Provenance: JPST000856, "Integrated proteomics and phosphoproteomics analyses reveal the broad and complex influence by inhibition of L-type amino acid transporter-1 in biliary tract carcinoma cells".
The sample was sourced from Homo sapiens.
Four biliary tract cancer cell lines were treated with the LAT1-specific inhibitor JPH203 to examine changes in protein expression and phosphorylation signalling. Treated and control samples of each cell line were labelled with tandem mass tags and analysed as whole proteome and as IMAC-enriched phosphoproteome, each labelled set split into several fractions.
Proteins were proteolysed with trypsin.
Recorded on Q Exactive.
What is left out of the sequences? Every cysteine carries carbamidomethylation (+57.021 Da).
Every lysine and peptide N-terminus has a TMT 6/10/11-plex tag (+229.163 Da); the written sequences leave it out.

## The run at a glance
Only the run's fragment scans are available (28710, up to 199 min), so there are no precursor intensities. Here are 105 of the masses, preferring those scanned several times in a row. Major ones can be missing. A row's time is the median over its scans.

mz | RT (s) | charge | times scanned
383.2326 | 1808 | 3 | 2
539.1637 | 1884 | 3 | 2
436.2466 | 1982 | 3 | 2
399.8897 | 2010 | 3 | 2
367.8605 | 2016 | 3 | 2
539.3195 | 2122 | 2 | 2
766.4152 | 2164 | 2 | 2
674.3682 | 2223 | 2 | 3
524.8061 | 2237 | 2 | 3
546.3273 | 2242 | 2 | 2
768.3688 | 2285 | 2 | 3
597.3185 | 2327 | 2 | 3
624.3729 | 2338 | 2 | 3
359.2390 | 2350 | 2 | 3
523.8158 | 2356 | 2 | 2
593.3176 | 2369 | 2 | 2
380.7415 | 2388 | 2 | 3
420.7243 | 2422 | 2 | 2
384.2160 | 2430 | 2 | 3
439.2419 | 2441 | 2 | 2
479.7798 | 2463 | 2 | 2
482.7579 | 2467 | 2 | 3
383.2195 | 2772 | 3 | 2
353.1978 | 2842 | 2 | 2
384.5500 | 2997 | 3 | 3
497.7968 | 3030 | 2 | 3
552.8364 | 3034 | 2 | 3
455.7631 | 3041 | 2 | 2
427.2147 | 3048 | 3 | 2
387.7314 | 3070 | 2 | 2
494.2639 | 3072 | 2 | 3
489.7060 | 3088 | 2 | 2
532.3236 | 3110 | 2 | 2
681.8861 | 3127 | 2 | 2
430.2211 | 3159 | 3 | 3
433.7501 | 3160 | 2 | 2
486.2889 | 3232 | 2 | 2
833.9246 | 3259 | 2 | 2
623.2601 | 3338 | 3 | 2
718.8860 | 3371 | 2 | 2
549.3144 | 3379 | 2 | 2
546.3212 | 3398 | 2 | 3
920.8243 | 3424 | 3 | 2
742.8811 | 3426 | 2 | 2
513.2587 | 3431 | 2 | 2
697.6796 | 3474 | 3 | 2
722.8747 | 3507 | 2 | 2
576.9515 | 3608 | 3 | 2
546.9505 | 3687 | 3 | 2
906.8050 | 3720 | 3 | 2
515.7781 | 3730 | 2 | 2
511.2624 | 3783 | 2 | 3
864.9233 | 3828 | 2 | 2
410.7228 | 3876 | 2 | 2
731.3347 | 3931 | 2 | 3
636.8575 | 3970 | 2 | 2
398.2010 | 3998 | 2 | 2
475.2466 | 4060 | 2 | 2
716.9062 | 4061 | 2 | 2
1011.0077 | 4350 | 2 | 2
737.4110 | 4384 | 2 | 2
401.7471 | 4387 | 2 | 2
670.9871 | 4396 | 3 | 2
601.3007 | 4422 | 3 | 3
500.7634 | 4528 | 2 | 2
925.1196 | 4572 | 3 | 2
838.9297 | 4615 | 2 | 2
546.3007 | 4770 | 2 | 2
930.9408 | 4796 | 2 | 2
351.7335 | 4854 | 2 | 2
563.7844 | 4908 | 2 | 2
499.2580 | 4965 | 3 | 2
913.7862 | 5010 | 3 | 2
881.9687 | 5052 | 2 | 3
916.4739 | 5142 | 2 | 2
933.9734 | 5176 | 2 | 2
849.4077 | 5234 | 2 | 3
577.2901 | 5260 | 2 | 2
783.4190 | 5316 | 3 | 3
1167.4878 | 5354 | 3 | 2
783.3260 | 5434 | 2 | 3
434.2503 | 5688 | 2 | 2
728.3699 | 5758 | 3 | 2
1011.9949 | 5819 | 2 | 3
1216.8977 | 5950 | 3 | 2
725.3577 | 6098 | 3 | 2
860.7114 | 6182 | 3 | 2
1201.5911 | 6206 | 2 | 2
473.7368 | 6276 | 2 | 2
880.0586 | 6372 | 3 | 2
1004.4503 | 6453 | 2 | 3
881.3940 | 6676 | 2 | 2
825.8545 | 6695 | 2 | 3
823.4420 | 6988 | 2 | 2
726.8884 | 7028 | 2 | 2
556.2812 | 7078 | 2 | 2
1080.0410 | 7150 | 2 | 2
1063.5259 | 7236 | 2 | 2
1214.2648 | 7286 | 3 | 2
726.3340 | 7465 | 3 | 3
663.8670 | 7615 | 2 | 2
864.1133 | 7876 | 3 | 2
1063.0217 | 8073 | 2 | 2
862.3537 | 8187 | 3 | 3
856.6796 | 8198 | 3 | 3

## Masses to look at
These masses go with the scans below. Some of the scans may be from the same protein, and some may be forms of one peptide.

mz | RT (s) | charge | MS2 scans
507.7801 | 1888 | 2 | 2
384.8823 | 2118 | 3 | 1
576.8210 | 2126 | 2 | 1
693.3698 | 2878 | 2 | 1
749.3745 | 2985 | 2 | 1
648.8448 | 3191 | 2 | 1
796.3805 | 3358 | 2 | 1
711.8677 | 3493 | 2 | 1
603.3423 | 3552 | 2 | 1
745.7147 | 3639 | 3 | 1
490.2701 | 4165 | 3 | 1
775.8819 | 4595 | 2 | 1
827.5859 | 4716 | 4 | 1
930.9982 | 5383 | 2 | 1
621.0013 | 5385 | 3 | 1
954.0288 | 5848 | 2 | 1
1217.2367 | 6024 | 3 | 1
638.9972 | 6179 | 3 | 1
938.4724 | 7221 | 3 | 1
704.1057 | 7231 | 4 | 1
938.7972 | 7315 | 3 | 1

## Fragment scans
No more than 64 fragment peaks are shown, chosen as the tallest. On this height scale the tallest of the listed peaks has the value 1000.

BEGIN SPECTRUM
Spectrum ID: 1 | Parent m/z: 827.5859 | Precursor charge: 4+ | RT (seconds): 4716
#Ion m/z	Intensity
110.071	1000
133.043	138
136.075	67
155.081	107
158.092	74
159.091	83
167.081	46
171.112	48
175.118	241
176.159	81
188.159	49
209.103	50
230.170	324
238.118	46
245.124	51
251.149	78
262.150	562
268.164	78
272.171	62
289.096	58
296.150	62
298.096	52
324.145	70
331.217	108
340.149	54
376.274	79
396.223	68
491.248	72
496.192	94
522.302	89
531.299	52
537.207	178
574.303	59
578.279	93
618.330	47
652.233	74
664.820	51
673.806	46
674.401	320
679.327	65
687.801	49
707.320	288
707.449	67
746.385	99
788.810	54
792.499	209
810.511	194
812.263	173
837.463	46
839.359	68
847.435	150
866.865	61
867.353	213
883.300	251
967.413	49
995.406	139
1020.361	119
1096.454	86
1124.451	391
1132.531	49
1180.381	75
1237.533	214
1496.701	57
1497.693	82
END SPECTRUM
Match: TCSECQELHWGDPGLQCHACDCDSR (99%)
From: Laminin subunit beta-2 (LAMB2, P55268)
Annotated peaks:
- 110.07: immonium H
- 133.04: immonium C(cam)
- 155.08: internal-PG
- 158.09: y1-17
- 159.09: immonium W
- 171.11: internal-GL
- 175.12: y1
- 209.10: internal-HA
- 230.17: intact tag
- 245.12: y2-17
- 251.15: internal-LH
- 262.15: y2
- 268.16: internal-PGL
- 289.10: internal-CQ
- 296.15: internal-HW-28
- 298.10: internal-CH
- 324.15: internal-HW
- 331.22: b1
- 396.22: internal-PGLQ
- 491.25: b2
- 496.19: internal-HWGD
- 537.21: y4
- 578.28: b3
- 652.23: y5
- 679.33: a4
- 687.80: b9^2
- 707.32: b4
- 812.26: y6
- 839.36: a5
- 866.87: b12^2
- 867.35: b5
- 883.30: y7
- 967.41: a6
- 995.41: b6
- 1020.36: y8
- 1096.45: a7
- 1124.45: b7
- 1180.38: y9
- 1237.53: b8

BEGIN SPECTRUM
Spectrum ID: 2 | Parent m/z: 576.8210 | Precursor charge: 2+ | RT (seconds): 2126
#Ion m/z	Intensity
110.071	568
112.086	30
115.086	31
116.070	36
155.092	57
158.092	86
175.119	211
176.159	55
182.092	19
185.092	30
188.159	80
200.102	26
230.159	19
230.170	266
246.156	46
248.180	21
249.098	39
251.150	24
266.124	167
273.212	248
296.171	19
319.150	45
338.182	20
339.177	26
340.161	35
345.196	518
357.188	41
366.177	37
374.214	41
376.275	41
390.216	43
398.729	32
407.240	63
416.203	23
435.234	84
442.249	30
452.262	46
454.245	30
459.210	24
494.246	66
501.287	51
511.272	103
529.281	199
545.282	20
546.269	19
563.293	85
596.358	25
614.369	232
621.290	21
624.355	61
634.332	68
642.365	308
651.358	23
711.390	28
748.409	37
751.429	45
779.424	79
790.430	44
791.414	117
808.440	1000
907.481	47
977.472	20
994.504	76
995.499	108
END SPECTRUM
Match: DPSIHQAR (99%)
From: Tetratricopeptide repeat protein 1 (TTC1, Q99614)
Annotated peaks:
- 110.07: immonium H
- 112.09: immonium R-17
- 158.09: y1-17
- 175.12: y1
- 185.09: internal-PS
- 200.10: internal-QA
- 230.17: intact tag
- 246.16: y2
- 251.15: internal-IH
- 266.12: internal-HQ
- 338.18: internal-SIH
- 345.20: b1
- 357.19: y3-17
- 374.21: y3
- 390.22: b5^2
- 435.23: internal-PSIH
- 442.25: b2
- 454.25: b6^2
- 494.25: y4-17
- 501.29: a3
- 511.27: y4
- 529.28: b3
- 563.29: internal-PSIHQ
- 614.37: a4
- 624.36: y5
- 634.33: internal-PSIHQA
- 642.37: b4
- 711.39: y6
- 751.43: a5
- 779.42: b5
- 790.43: y7-18
- 791.41: y7-17
- 808.44: y7
- 907.48: b6

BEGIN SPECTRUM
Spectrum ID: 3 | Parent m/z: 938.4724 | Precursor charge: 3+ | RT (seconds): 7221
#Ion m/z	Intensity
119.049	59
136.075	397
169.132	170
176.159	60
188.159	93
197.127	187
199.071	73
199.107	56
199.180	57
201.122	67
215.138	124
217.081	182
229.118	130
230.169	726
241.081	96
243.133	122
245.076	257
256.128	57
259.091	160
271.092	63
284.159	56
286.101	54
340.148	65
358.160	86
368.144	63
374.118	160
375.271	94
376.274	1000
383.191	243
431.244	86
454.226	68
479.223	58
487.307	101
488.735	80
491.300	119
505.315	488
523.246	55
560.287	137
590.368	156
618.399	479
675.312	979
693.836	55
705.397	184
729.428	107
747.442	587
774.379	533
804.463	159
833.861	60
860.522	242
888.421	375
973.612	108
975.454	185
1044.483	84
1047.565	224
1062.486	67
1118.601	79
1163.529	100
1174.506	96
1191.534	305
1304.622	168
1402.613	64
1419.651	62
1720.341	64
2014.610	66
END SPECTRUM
Match: SNEDVNSSELDEEYLIELEK (99%)
From: Tetratricopeptide repeat protein 1 (TTC1, Q99614)
Annotated peaks:
- 136.08: immonium Y
- 199.07: internal-SE-18
- 201.12: internal-LD-28
- 215.14: internal-EL-28
- 217.08: internal-SE
- 229.12: internal-LD
- 230.17: intact tag
- 241.08: internal-EE-18
- 243.13: internal-EL
- 245.08: internal-ED
- 259.09: internal-EE
- 340.15: internal-ELD-18
- 358.16: internal-ELD
- 374.12: internal-DEE
- 376.27: y1
- 431.24: b2
- 487.31: y6^2
- 505.32: y2
- 560.29: b3
- 618.40: y3
- 675.31: b4
- 729.43: y4-18
- 747.44: y4
- 774.38: b5
- 860.52: y5
- 888.42: b6
- 973.61: y6
- 975.45: b7
- 1044.48: b8-18
- 1062.49: b8
- 1163.53: a9
- 1174.51: b9-17
- 1191.53: b9
- 1304.62: b10
- 1402.61: b11-17
- 1419.65: b11

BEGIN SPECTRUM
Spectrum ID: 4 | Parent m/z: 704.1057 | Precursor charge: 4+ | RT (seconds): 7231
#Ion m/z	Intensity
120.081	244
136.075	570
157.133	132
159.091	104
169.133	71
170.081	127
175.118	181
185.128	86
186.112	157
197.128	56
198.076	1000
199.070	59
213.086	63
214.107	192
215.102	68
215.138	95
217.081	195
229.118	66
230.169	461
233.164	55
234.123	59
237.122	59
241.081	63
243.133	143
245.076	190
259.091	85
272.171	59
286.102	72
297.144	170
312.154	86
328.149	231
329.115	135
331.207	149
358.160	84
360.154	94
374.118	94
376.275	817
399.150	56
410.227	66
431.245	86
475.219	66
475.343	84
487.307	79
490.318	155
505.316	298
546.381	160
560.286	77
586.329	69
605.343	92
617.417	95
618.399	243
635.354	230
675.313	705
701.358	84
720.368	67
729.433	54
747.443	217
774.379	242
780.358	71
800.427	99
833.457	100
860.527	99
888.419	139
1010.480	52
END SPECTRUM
Same neutral mass as scan 3, in a different charge state and at about the same time. Shared peaks include scan 3's b5, b6, y1, y2, y3, y4, y5 and y6^2.
Match: SNEDVNSSELDEEYLIELEK (99%)
From: Tetratricopeptide repeat protein 1 (TTC1, Q99614)
Annotated peaks:
- 136.08: immonium Y
- 230.17: intact tag
- 358.16: internal-ELD
- 374.12: internal-DEE
- 376.28: y1
- 431.25: b2
- 487.31: y6^2
- 505.32: y2
- 560.29: b3
- 618.40: y3
- 675.31: b4
- 729.43: y4-18
- 747.44: y4
- 774.38: b5
- 860.53: y5
- 888.42: b6

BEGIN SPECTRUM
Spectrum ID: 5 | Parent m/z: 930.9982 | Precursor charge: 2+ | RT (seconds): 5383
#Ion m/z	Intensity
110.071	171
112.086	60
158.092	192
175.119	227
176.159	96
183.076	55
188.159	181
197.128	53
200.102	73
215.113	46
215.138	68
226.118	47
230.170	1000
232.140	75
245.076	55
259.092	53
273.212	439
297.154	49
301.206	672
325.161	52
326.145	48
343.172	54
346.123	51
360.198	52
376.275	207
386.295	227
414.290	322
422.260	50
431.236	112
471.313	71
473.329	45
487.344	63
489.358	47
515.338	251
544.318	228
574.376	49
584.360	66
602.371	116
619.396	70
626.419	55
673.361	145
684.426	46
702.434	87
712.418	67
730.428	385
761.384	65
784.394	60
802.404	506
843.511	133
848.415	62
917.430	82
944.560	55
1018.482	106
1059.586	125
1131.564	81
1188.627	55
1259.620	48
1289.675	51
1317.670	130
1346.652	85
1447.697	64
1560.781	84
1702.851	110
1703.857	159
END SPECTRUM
Match: ALTSQLTDEELAQGR (99%)
From: NAD-dependent malic enzyme, mitochondrial (ME2, P23368)
Annotated peaks:
- 112.09: immonium R-17
- 158.09: y1-17
- 175.12: y1
- 197.13: internal-LT-18
- 200.10: internal-AQ
- 215.11: y2-17
- 215.14: internal-LT
- 230.17: intact tag
- 232.14: y2
- 245.08: internal-DE
- 259.09: internal-EE
- 273.21: a1
- 301.21: b1
- 343.17: y3-17
- 346.12: internal-TDE
- 360.20: y3
- 386.30: a2
- 414.29: b2
- 431.24: y4
- 487.34: a3
- 515.34: b3
- 544.32: y5
- 574.38: a4
- 584.36: b4-18
- 602.37: b4
- 673.36: y6
- 702.43: a5
- 712.42: b5-18
- 730.43: b5
- 784.39: y7-18
- 802.40: y7
- 843.51: b6
- 917.43: y8
- 944.56: b7
- 1018.48: y9
- 1059.59: b8
- 1131.56: y10
- 1188.63: b9
- 1259.62: y11
- 1289.68: a10
- 1317.67: b10
- 1346.65: y12
- 1447.70: y13
- 1560.78: y14

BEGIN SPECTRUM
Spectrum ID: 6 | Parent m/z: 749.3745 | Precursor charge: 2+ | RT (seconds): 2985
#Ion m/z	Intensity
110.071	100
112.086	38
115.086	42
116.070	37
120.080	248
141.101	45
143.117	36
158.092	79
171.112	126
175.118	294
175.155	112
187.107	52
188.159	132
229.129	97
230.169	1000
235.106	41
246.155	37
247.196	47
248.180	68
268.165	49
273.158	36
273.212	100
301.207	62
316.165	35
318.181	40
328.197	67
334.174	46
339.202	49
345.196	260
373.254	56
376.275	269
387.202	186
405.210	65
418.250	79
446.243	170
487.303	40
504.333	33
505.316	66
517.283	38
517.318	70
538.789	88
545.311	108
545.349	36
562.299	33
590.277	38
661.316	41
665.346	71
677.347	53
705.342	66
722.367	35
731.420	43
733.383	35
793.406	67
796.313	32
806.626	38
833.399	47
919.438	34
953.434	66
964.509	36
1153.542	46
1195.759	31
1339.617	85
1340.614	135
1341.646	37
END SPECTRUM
Match: DTVCQCEK (99%)
From: Tumor necrosis factor receptor superfamily member 10D (TNFRSF10D, Q9UBN6)
Annotated peaks:
- 230.17: intact tag
- 345.20: b1
- 376.28: y1
- 418.25: a2
- 446.24: b2
- 487.30: y2-18
- 505.32: y2
- 517.32: a3
- 545.31: b3
- 665.35: y3
- 677.35: a4
- 705.34: b4
- 793.41: y4
- 833.40: b5
- 953.43: y5
- 1153.54: y7

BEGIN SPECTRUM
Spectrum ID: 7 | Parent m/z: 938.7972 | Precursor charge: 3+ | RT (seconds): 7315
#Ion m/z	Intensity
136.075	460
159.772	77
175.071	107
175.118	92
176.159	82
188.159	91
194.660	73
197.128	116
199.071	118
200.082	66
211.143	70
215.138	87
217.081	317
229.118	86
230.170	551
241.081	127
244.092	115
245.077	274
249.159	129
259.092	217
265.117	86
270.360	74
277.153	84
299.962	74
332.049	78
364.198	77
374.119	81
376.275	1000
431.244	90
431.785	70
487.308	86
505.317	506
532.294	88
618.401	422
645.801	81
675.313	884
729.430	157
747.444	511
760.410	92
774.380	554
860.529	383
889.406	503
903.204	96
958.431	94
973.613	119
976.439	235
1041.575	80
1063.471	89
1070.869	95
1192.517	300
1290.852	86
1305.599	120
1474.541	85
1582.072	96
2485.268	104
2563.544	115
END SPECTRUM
Against scan 3, the neutral mass is about 0.97 Da heavier. Shared peaks include that scan's b5, y1, y2, y3, y4, y5, y6 and y6^2. Moved by the same mass: that scan's b6 to 889.41, b7 to 976.44, b8 to 1063.47, b9 to 1192.52, b10 to 1305.60.
Match: SNEDVN[Deamidated]SSELDEEYLIELEK (99%)
From: Tetratricopeptide repeat protein 1 (TTC1, Q99614)
Annotated peaks:
- 136.08: immonium Y
- 175.07: internal-SS
- 199.07: internal-SE-18
- 217.08: internal-SE
- 229.12: internal-LD
- 230.17: intact tag
- 241.08: internal-EE-18
- 244.09: internal-NE
- 245.08: internal-ED
- 249.16: internal-YL-28
- 259.09: internal-EE
- 277.15: internal-YL
- 374.12: internal-DEE
- 376.28: y1
- 431.24: b2
- 487.31: y6^2
- 505.32: y2
- 532.29: a3
- 618.40: y3
- 675.31: b4
- 729.43: y4-18
- 747.44: y4
- 774.38: b5
- 860.53: y5
- 889.41: b6
- 958.43: b7-18
- 973.61: y6
- 976.44: b7
- 1063.47: b8
- 1192.52: b9
- 1305.60: b10

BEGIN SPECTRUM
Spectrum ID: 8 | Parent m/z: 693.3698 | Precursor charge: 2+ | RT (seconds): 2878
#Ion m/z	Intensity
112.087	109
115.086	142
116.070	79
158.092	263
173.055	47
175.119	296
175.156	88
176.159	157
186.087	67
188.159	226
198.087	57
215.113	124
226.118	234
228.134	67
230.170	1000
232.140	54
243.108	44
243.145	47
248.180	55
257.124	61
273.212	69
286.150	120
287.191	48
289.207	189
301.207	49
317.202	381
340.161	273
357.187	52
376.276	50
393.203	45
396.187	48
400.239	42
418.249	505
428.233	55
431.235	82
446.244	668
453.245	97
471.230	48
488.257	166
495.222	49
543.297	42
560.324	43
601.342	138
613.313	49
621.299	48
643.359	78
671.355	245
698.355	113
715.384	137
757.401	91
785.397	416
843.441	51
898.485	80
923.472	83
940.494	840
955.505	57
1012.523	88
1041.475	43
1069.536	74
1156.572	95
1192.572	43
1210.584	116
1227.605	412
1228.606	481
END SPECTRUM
Match: SEPQNLGGAAGR (99%)
From: Ras-related protein Rab-5B (RAB5B, P61020)
Annotated peaks:
- 112.09: immonium R-17
- 158.09: y1-17
- 175.12: y1
- 186.09: internal-GGA
- 215.11: y2-17
- 226.12: internal-PQ
- 228.13: internal-NL
- 230.17: intact tag
- 232.14: y2
- 243.11: internal-QN
- 257.12: internal-GGAA
- 286.15: y3-17
- 289.21: a1
- 317.20: b1
- 340.16: internal-PQN
- 357.19: y4-17
- 418.25: a2
- 428.23: b2-18
- 431.24: y5
- 446.24: b2
- 453.25: internal-PQNL
- 471.23: y6-17
- 488.26: y6
- 543.30: b3
- 601.34: y7
- 643.36: a4
- 671.36: b4
- 698.36: y8-17
- 715.38: y8
- 757.40: a5
- 785.40: b5
- 843.44: y9
- 898.49: b6
- 923.47: y10-17
- 940.49: y10
- 955.51: b7
- 1012.52: b8
- 1069.54: y11

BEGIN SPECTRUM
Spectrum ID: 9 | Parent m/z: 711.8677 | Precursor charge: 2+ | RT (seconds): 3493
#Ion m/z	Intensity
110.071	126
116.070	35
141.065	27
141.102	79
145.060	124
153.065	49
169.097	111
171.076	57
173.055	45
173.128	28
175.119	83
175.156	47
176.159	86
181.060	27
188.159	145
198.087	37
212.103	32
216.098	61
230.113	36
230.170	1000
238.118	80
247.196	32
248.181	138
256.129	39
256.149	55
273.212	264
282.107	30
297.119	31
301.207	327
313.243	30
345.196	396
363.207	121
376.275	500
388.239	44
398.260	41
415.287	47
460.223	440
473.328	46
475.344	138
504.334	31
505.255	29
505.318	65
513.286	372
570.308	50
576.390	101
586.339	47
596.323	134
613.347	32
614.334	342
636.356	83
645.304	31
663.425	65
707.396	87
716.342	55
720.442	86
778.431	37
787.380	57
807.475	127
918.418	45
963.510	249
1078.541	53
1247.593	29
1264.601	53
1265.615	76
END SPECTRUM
Match: N[Deamidated]N[Deamidated]GGAAAMEK (99%)
From: Phosphoserine aminotransferase (PSAT1, Q9Y617)
Annotated peaks:
- 230.17: intact tag
- 345.20: b1
- 376.28: y1
- 460.22: b2
- 505.32: y2
- 636.36: y3
- 645.30: b5
- 707.40: y4
- 716.34: b6
- 778.43: y5
- 787.38: b7
- 918.42: b8
- 963.51: y8
- 1078.54: y9

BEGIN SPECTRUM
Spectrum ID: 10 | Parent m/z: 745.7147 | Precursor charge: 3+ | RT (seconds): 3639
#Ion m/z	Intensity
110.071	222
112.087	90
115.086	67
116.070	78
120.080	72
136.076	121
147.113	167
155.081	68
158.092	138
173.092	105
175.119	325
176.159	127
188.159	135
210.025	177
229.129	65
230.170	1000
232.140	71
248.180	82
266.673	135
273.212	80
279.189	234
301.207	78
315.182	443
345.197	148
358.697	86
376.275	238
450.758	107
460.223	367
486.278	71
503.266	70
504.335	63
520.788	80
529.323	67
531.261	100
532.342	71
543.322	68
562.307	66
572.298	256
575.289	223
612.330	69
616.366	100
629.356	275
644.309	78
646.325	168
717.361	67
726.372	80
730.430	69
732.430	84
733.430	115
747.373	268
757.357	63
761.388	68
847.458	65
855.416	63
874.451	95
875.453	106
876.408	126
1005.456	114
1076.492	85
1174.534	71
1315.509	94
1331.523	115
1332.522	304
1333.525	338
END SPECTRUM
Match: RAGN[Deamidated]SLAASTAEETAGSAQGR (90%)
From: Laminin subunit beta-2 (LAMB2, P55268)
Annotated peaks:
- 112.09: immonium R-17
- 158.09: y1-17
- 175.12: y1
- 230.17: intact tag
- 232.14: y2
- 315.18: b4^2
- 358.70: b5^2
- 450.76: b7^2
- 486.28: b8^2
- 520.79: b9-18^2
- 575.29: y6
- 612.33: b4-17
- 629.36: b4
- 646.33: y7
- 747.37: y8
- 876.41: y9
- 1005.46: y10
- 1076.49: y11

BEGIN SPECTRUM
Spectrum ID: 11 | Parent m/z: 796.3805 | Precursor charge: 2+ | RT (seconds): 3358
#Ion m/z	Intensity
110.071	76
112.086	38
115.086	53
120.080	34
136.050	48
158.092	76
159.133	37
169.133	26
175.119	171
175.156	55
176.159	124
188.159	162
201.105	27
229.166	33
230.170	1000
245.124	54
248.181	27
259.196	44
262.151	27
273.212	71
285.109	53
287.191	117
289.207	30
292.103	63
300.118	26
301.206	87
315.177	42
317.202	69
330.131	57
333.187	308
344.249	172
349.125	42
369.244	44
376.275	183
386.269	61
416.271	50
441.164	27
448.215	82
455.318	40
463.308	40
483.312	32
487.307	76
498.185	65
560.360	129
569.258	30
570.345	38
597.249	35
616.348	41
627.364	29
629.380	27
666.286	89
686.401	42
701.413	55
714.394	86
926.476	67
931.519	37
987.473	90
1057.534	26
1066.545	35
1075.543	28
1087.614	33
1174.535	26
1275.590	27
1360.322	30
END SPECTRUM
Match: GPVSGSPDSMN[Deamidated]ASR (99%)
From: Inhibitor of nuclear factor kappa-B kinase subunit beta (IKBKB, O14920)
Annotated peaks:
- 112.09: immonium R-17
- 158.09: y1-17
- 175.12: y1
- 230.17: intact tag
- 245.12: y2-17
- 259.20: a1
- 262.15: y2
- 287.19: b1
- 300.12: internal-SPD
- 315.18: y3-18
- 333.19: y3
- 448.22: y4
- 455.32: a3
- 483.31: b3
- 570.35: b4
- 627.36: b5
- 666.29: y6
- 686.40: a6
- 714.39: b6
- 926.48: b8

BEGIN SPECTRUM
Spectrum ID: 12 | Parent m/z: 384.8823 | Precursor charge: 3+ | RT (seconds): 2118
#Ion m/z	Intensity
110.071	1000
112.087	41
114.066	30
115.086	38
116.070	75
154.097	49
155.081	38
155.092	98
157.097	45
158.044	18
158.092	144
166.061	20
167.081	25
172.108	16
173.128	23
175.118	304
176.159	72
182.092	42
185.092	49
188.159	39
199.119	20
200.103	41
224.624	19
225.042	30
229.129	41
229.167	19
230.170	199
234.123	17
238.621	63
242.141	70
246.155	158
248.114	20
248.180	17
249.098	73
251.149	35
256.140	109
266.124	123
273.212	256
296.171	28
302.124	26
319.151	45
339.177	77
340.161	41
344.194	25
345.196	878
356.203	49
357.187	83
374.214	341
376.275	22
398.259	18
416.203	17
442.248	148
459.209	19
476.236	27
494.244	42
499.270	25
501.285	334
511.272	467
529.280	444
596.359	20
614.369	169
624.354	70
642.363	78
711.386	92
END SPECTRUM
The same neutral mass as scan 2, in a different charge state and at about the same time. The peaks in common include scan 2's b3, b4, y1, y2, y3, y4, y5 and y6.
Match: DPSIHQAR (99%)
From: Tetratricopeptide repeat protein 1 (TTC1, Q99614)
Annotated peaks:
- 110.07: immonium H
- 112.09: immonium R-17
- 157.10: internal-PS-28
- 158.09: y1-17
- 167.08: internal-PS-18
- 172.11: internal-QA-28
- 175.12: y1
- 185.09: internal-PS
- 200.10: internal-QA
- 229.13: y2-17
- 230.17: intact tag
- 246.16: y2
- 251.15: internal-IH
- 256.14: y4^2
- 266.12: internal-HQ
- 345.20: b1
- 356.20: y3-18
- 357.19: y3-17
- 374.21: y3
- 442.25: b2
- 494.24: y4-17
- 501.29: a3
- 511.27: y4
- 529.28: b3
- 614.37: a4
- 624.35: y5
- 642.36: b4
- 711.39: y6

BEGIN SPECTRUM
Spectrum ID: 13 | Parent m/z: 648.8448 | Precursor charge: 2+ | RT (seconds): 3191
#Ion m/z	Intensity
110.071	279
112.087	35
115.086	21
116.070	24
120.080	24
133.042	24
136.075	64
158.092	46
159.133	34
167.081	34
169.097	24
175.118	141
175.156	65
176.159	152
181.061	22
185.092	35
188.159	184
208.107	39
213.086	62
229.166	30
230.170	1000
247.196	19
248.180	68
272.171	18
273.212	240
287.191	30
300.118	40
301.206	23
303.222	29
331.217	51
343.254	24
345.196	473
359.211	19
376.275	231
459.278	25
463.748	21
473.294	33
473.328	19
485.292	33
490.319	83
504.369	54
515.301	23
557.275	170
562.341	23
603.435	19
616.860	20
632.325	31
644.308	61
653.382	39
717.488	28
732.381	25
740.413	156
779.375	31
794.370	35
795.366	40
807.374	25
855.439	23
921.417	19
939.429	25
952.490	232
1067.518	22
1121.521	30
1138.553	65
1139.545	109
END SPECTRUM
Match: DPDSYNK (99%)
From: Transcriptional enhancer factor TEF-1 (TEAD1, P28347)
Annotated peaks:
- 136.08: immonium Y
- 230.17: intact tag
- 300.12: internal-PDS
- 345.20: b1
- 376.28: y1
- 473.29: y2-17
- 490.32: y2
- 557.28: b3
- 644.31: b4
- 653.38: y3
- 740.41: y4
- 779.38: a5
- 807.37: b5
- 855.44: y5
- 921.42: b6
- 952.49: y6

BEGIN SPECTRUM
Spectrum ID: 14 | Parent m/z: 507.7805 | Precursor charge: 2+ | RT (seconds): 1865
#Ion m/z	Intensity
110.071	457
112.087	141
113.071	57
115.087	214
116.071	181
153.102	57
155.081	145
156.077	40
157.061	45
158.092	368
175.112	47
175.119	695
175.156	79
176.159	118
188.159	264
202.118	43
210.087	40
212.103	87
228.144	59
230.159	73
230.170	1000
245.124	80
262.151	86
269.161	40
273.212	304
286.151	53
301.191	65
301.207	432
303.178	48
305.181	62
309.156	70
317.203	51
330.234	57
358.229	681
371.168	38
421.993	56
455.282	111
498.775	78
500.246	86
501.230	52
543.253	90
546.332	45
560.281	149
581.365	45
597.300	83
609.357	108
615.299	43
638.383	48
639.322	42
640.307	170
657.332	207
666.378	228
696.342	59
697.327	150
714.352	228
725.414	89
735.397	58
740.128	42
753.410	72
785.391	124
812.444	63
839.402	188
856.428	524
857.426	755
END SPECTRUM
Match: AGPPGGSSR (99%)
From: Cleavage and polyadenylation specificity factor subunit 6 (CPSF6, Q16630)
Annotated peaks:
- 112.09: immonium R-17
- 155.08: internal-GP
- 158.09: y1-17
- 175.12: y1
- 212.10: internal-PGG
- 230.17: intact tag
- 245.12: y2-17
- 262.15: y2
- 273.21: a1
- 301.21: b1
- 309.16: internal-GPPG
- 330.23: a2
- 358.23: b2
- 455.28: b3
- 498.78: precursor-18^2
- 543.25: y6-17
- 560.28: y6
- 581.37: a5
- 609.36: b5
- 638.38: a6
- 639.32: y7-18
- 640.31: y7-17
- 657.33: y7
- 666.38: b6
- 696.34: y8-18
- 697.33: y8-17
- 714.35: y8
- 725.41: a7
- 735.40: b7-18
- 753.41: b7

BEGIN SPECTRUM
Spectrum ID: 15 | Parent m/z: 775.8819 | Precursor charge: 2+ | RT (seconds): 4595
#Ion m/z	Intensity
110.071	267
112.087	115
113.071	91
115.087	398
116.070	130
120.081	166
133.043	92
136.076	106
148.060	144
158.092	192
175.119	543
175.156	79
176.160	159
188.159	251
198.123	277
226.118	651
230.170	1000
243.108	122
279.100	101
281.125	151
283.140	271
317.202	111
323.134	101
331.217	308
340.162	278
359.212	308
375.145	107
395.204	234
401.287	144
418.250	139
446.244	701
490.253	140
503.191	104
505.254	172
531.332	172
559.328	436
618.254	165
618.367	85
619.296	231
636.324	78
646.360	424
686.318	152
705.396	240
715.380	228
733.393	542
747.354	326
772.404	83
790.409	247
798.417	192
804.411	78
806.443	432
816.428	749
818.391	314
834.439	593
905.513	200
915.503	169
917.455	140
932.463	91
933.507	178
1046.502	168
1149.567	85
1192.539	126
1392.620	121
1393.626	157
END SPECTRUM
Match: EMEQAVELCGR (95%)
From: Inhibitor of nuclear factor kappa-B kinase subunit beta (IKBKB, O14920)
Annotated peaks:
- 112.09: immonium R-17
- 133.04: immonium C(cam)
- 158.09: y1-17
- 175.12: y1
- 230.17: intact tag
- 331.22: a1
- 359.21: b1
- 375.15: y3-17
- 490.25: b2
- 505.25: y4
- 619.30: b3
- 747.35: b4
- 818.39: b5
- 917.46: b6
- 932.46: y8
- 1046.50: b7
- 1192.54: y10
Likely also present: SEISSTVPQGGME (2+, m/z 775.88): y1 148.06, y2 279.10, b2 446.24, b3 559.33, y6 618.25, b4 646.36, b5 733.39, b6 834.44, b7 933.51

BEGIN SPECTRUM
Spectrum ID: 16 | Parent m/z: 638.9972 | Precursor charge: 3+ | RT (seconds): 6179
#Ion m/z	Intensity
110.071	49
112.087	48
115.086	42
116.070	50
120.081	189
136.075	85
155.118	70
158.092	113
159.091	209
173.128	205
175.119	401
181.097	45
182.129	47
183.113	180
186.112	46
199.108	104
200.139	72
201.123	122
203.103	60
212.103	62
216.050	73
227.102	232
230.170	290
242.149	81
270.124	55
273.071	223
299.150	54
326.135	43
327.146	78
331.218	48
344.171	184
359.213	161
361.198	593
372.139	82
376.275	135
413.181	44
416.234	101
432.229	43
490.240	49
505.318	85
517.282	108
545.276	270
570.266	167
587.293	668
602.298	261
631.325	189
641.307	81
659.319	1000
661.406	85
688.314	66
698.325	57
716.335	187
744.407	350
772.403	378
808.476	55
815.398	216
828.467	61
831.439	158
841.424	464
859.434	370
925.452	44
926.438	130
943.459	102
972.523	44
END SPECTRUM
Match: EGEGGLSLQVEPEWR (99%)
From: Helicase MOV-10 (MOV10, Q9HCE1)
Annotated peaks:
- 112.09: immonium R-17
- 158.09: y1-17
- 159.09: immonium W
- 173.13: internal-LS-28
- 175.12: y1
- 183.11: internal-LS-18
- 199.11: internal-EP-28
- 201.12: internal-LS
- 227.10: internal-EP
- 230.17: intact tag
- 242.15: internal-LQ
- 331.22: a1
- 344.17: y2-17
- 359.21: b1
- 361.20: y2
- 413.18: internal-PEW
- 416.23: b2
- 490.24: y3
- 517.28: a3
- 545.28: b3
- 570.27: y4-17
- 587.29: y4
- 602.30: b4
- 631.33: a5
- 641.31: b5-18
- 659.32: b5
- 698.33: y5-18
- 716.34: y5
- 744.41: a6
- 772.40: b6
- 815.40: y6
- 831.44: a7
- 841.42: b7-18
- 859.43: b7
- 925.45: y7-18
- 926.44: y7-17
- 943.46: y7
- 972.52: b8

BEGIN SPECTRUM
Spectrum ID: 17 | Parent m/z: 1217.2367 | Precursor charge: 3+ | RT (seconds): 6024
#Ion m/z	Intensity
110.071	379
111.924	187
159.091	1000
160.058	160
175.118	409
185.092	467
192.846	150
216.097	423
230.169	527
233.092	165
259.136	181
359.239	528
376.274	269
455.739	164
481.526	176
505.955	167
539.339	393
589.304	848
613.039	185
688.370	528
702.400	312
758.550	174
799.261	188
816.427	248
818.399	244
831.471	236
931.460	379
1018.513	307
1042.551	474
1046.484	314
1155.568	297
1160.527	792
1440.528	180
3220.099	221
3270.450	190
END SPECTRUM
Match: TEEVQDDNWGETTTAITGTSEHSISQEDIAR (90%)
From: Vang-like protein 1 (VANGL1, Q8TAA9)
Annotated peaks:
- 110.07: immonium H
- 159.09: immonium W
- 175.12: y1
- 216.10: internal-SQ
- 230.17: intact tag
- 359.24: y3
- 589.30: b3
- 688.37: b4
- 816.43: b5
- 818.40: y7
- 931.46: b6
- 1018.51: y9
- 1046.48: b7
- 1155.57: y10
- 1160.53: b8

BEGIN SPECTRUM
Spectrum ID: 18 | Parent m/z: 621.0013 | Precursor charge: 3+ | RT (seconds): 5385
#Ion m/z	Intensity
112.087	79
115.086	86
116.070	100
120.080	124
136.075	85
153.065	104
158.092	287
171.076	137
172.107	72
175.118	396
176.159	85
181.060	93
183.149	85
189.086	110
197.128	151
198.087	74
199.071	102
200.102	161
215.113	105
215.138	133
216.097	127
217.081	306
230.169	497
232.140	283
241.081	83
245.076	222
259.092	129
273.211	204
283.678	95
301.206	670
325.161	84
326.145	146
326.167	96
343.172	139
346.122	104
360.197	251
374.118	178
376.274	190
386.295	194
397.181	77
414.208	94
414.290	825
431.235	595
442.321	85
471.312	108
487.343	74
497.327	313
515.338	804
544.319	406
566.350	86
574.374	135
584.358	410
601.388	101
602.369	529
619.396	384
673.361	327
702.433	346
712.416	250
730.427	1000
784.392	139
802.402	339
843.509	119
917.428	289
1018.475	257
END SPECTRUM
Same neutral mass as scan 5, at another charge and at about the same time. Shared peaks include that scan's y2, y3, y4, y5, y6, y7, y8 and y9.
Match: ALTSQLTDEELAQGR (99%)
From: NAD-dependent malic enzyme, mitochondrial (ME2, P23368)
Annotated peaks:
- 112.09: immonium R-17
- 158.09: y1-17
- 171.08: internal-TS-18
- 172.11: internal-AQ-28
- 175.12: y1
- 189.09: internal-TS
- 197.13: internal-LT-18
- 198.09: internal-SQ-18
- 199.07: internal-TD-18
- 200.10: internal-AQ
- 215.11: y2-17
- 215.14: internal-LT
- 216.10: internal-SQ
- 217.08: internal-TD
- 230.17: intact tag
- 232.14: y2
- 241.08: internal-EE-18
- 245.08: internal-DE
- 259.09: internal-EE
- 273.21: a1
- 301.21: b1
- 343.17: y3-17
- 346.12: internal-TDE
- 360.20: y3
- 374.12: internal-DEE
- 386.30: a2
- 414.21: y4-17
- 414.29: b2
- 431.24: y4
- 487.34: a3
- 497.33: b3-18
- 515.34: b3
- 544.32: y5
- 574.37: a4
- 584.36: b4-18
- 602.37: b4
- 673.36: y6
- 702.43: a5
- 712.42: b5-18
- 730.43: b5
- 784.39: y7-18
- 802.40: y7
- 843.51: b6
- 917.43: y8
- 1018.48: y9

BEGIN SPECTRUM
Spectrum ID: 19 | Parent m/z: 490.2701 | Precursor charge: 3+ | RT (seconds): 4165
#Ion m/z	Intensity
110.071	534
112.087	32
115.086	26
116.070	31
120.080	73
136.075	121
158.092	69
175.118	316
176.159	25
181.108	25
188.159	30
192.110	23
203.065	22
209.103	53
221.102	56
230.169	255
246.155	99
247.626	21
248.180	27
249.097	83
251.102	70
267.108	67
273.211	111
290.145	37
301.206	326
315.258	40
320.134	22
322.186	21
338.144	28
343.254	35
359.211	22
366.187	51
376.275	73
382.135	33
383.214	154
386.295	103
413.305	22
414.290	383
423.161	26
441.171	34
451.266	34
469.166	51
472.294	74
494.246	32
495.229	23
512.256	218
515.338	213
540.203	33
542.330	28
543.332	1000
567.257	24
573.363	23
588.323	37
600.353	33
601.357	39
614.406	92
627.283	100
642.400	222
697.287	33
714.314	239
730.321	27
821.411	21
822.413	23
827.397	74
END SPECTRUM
Match: AIEVLSDEHAR (99%)
From: Pre-mRNA-splicing factor SYF1 (XAB2, Q9HCS7)
Annotated peaks:
- 110.07: immonium H
- 112.09: immonium R-17
- 158.09: y1-17
- 175.12: y1
- 181.11: internal-HA-28
- 192.11: y3^2
- 203.07: internal-SD
- 209.10: internal-HA
- 230.17: intact tag
- 246.16: y2
- 247.63: y4-18^2
- 249.10: internal-EH-18
- 267.11: internal-EH
- 273.21: a1
- 301.21: b1
- 320.13: internal-EHA-18
- 338.14: internal-EHA
- 366.19: y3-17
- 382.14: internal-DEH
- 383.21: y3
- 386.30: a2
- 414.29: b2
- 469.17: internal-SDEH
- 494.25: y4-18
- 495.23: y4-17
- 512.26: y4
- 515.34: a3
- 543.33: b3
- 614.41: a4
- 627.28: y5
- 642.40: b4
- 697.29: y6-17
- 714.31: y6
- 827.40: y7

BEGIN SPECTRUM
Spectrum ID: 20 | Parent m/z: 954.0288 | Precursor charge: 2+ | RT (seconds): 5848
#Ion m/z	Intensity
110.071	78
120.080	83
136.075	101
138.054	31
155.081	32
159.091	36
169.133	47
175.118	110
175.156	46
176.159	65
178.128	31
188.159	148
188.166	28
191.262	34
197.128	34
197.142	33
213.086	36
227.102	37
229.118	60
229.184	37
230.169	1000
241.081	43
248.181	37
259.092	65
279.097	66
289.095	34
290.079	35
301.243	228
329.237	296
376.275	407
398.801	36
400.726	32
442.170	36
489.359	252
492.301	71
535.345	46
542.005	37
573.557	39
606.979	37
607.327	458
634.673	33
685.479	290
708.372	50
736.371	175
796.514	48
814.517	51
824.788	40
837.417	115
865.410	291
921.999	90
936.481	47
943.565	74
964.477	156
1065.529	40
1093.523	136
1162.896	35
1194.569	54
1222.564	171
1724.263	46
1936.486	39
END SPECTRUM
Match: VYDEEVEEPVLK (99%)
From: WASH complex subunit 2A (WASHC2A, Q641Q2) (or a close relative)
Annotated peaks:
- 136.08: immonium Y
- 169.13: internal-PV-28
- 197.13: internal-PV
- 227.10: internal-EP
- 229.12: internal-EV
- 230.17: intact tag
- 241.08: internal-EE-18
- 259.09: internal-EE
- 279.10: internal-YD
- 301.24: a1
- 329.24: b1
- 376.28: y1
- 489.36: y2
- 492.30: b2
- 607.33: b3
- 685.48: y4
- 708.37: y10^2
- 736.37: b4
- 796.51: y5-18
- 814.52: y5
- 837.42: a5
- 865.41: b5
- 936.48: a6
- 943.57: y6
- 964.48: b6
- 1065.53: a7
- 1093.52: b7
- 1194.57: a8
- 1222.56: b8

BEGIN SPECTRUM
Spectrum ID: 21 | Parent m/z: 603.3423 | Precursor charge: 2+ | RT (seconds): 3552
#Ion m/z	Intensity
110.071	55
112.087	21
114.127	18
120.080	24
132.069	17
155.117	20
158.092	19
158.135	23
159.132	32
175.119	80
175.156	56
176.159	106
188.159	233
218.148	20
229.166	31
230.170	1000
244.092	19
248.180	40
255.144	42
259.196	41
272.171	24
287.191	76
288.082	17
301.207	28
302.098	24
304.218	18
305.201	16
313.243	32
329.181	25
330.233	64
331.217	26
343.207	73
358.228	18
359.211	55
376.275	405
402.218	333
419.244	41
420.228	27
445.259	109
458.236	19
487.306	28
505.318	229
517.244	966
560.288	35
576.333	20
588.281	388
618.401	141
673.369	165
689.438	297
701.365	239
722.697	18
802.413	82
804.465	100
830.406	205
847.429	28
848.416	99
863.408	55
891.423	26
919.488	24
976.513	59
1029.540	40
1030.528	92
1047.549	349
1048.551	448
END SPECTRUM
Match: GDDALEK (99%)
From: Phosphoserine aminotransferase (PSAT1, Q9Y617)
Annotated peaks:
- 230.17: intact tag
- 259.20: a1
- 287.19: b1
- 302.10: internal-DDA
- 376.28: y1
- 402.22: b2
- 487.31: y2-18
- 505.32: y2
- 517.24: b3
- 560.29: a4
- 588.28: b4
- 618.40: y3
- 673.37: a5
- 689.44: y4
- 701.37: b5
- 802.41: a6
- 804.47: y5
- 830.41: b6
- 919.49: y6

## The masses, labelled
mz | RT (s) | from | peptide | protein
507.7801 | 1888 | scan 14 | AGPPGGSSR | CPSF6
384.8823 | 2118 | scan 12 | DPSIHQAR | TTC1
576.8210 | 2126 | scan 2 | DPSIHQAR | TTC1
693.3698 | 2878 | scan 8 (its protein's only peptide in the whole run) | SEPQNLGGAAGR | RAB5B (rests on one peptide)
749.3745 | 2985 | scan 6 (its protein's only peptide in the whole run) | DTVCQCEK | TNFRSF10D (rests on one peptide)
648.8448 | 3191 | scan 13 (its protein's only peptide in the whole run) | DPDSYNK | TEAD1 (rests on one peptide)
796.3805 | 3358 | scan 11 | GPVSGSPDSMN[Deamidated]ASR | IKBKB
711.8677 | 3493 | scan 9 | N[Deamidated]N[Deamidated]GGAAAMEK | PSAT1
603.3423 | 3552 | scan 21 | GDDALEK | PSAT1
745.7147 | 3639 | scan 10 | RAGN[Deamidated]SLAASTAEETAGSAQGR | LAMB2
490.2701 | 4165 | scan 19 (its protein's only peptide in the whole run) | AIEVLSDEHAR | XAB2 (rests on one peptide)
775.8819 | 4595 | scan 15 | EMEQAVELCGR | IKBKB
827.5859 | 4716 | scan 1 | TCSECQELHWGDPGLQCHACDCDSR | LAMB2
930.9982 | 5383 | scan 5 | ALTSQLTDEELAQGR | ME2
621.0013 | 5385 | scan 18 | ALTSQLTDEELAQGR | ME2
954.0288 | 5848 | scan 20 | VYDEEVEEPVLK | WASHC2A (or a close relative)
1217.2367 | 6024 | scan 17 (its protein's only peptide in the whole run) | TEEVQDDNWGETTTAITGTSEHSISQEDIAR | VANGL1 (rests on one peptide)
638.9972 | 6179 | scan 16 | EGEGGLSLQVEPEWR | MOV10
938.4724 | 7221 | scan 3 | SNEDVNSSELDEEYLIELEK | TTC1
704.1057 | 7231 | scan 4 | SNEDVNSSELDEEYLIELEK | TTC1
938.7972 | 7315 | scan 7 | SNEDVN[Deamidated]SSELDEEYLIELEK | TTC1

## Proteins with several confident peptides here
- Scans 1 and 10: 2 peptides of Laminin subunit beta-2 (LAMB2, P55268). These scans cover residues 1124-1148 and 1674-1694 of its 1798 residues.
- Scans 2, 3, 4, 7 and 12: 2 peptides of Tetratricopeptide repeat protein 1 (TTC1, Q99614). These scans cover residues 83-102 and 219-226 of its 292 residues.
- Scans 9 and 21: 2 peptides of Phosphoserine aminotransferase (PSAT1, Q9Y617). These scans cover residues 260-269 and 312-318 of its 370 residues.
- Scans 11 and 15: 2 peptides of Inhibitor of nuclear factor kappa-B kinase subunit beta (IKBKB, O14920). These scans cover residues 516-526 and 667-680 of its 756 residues.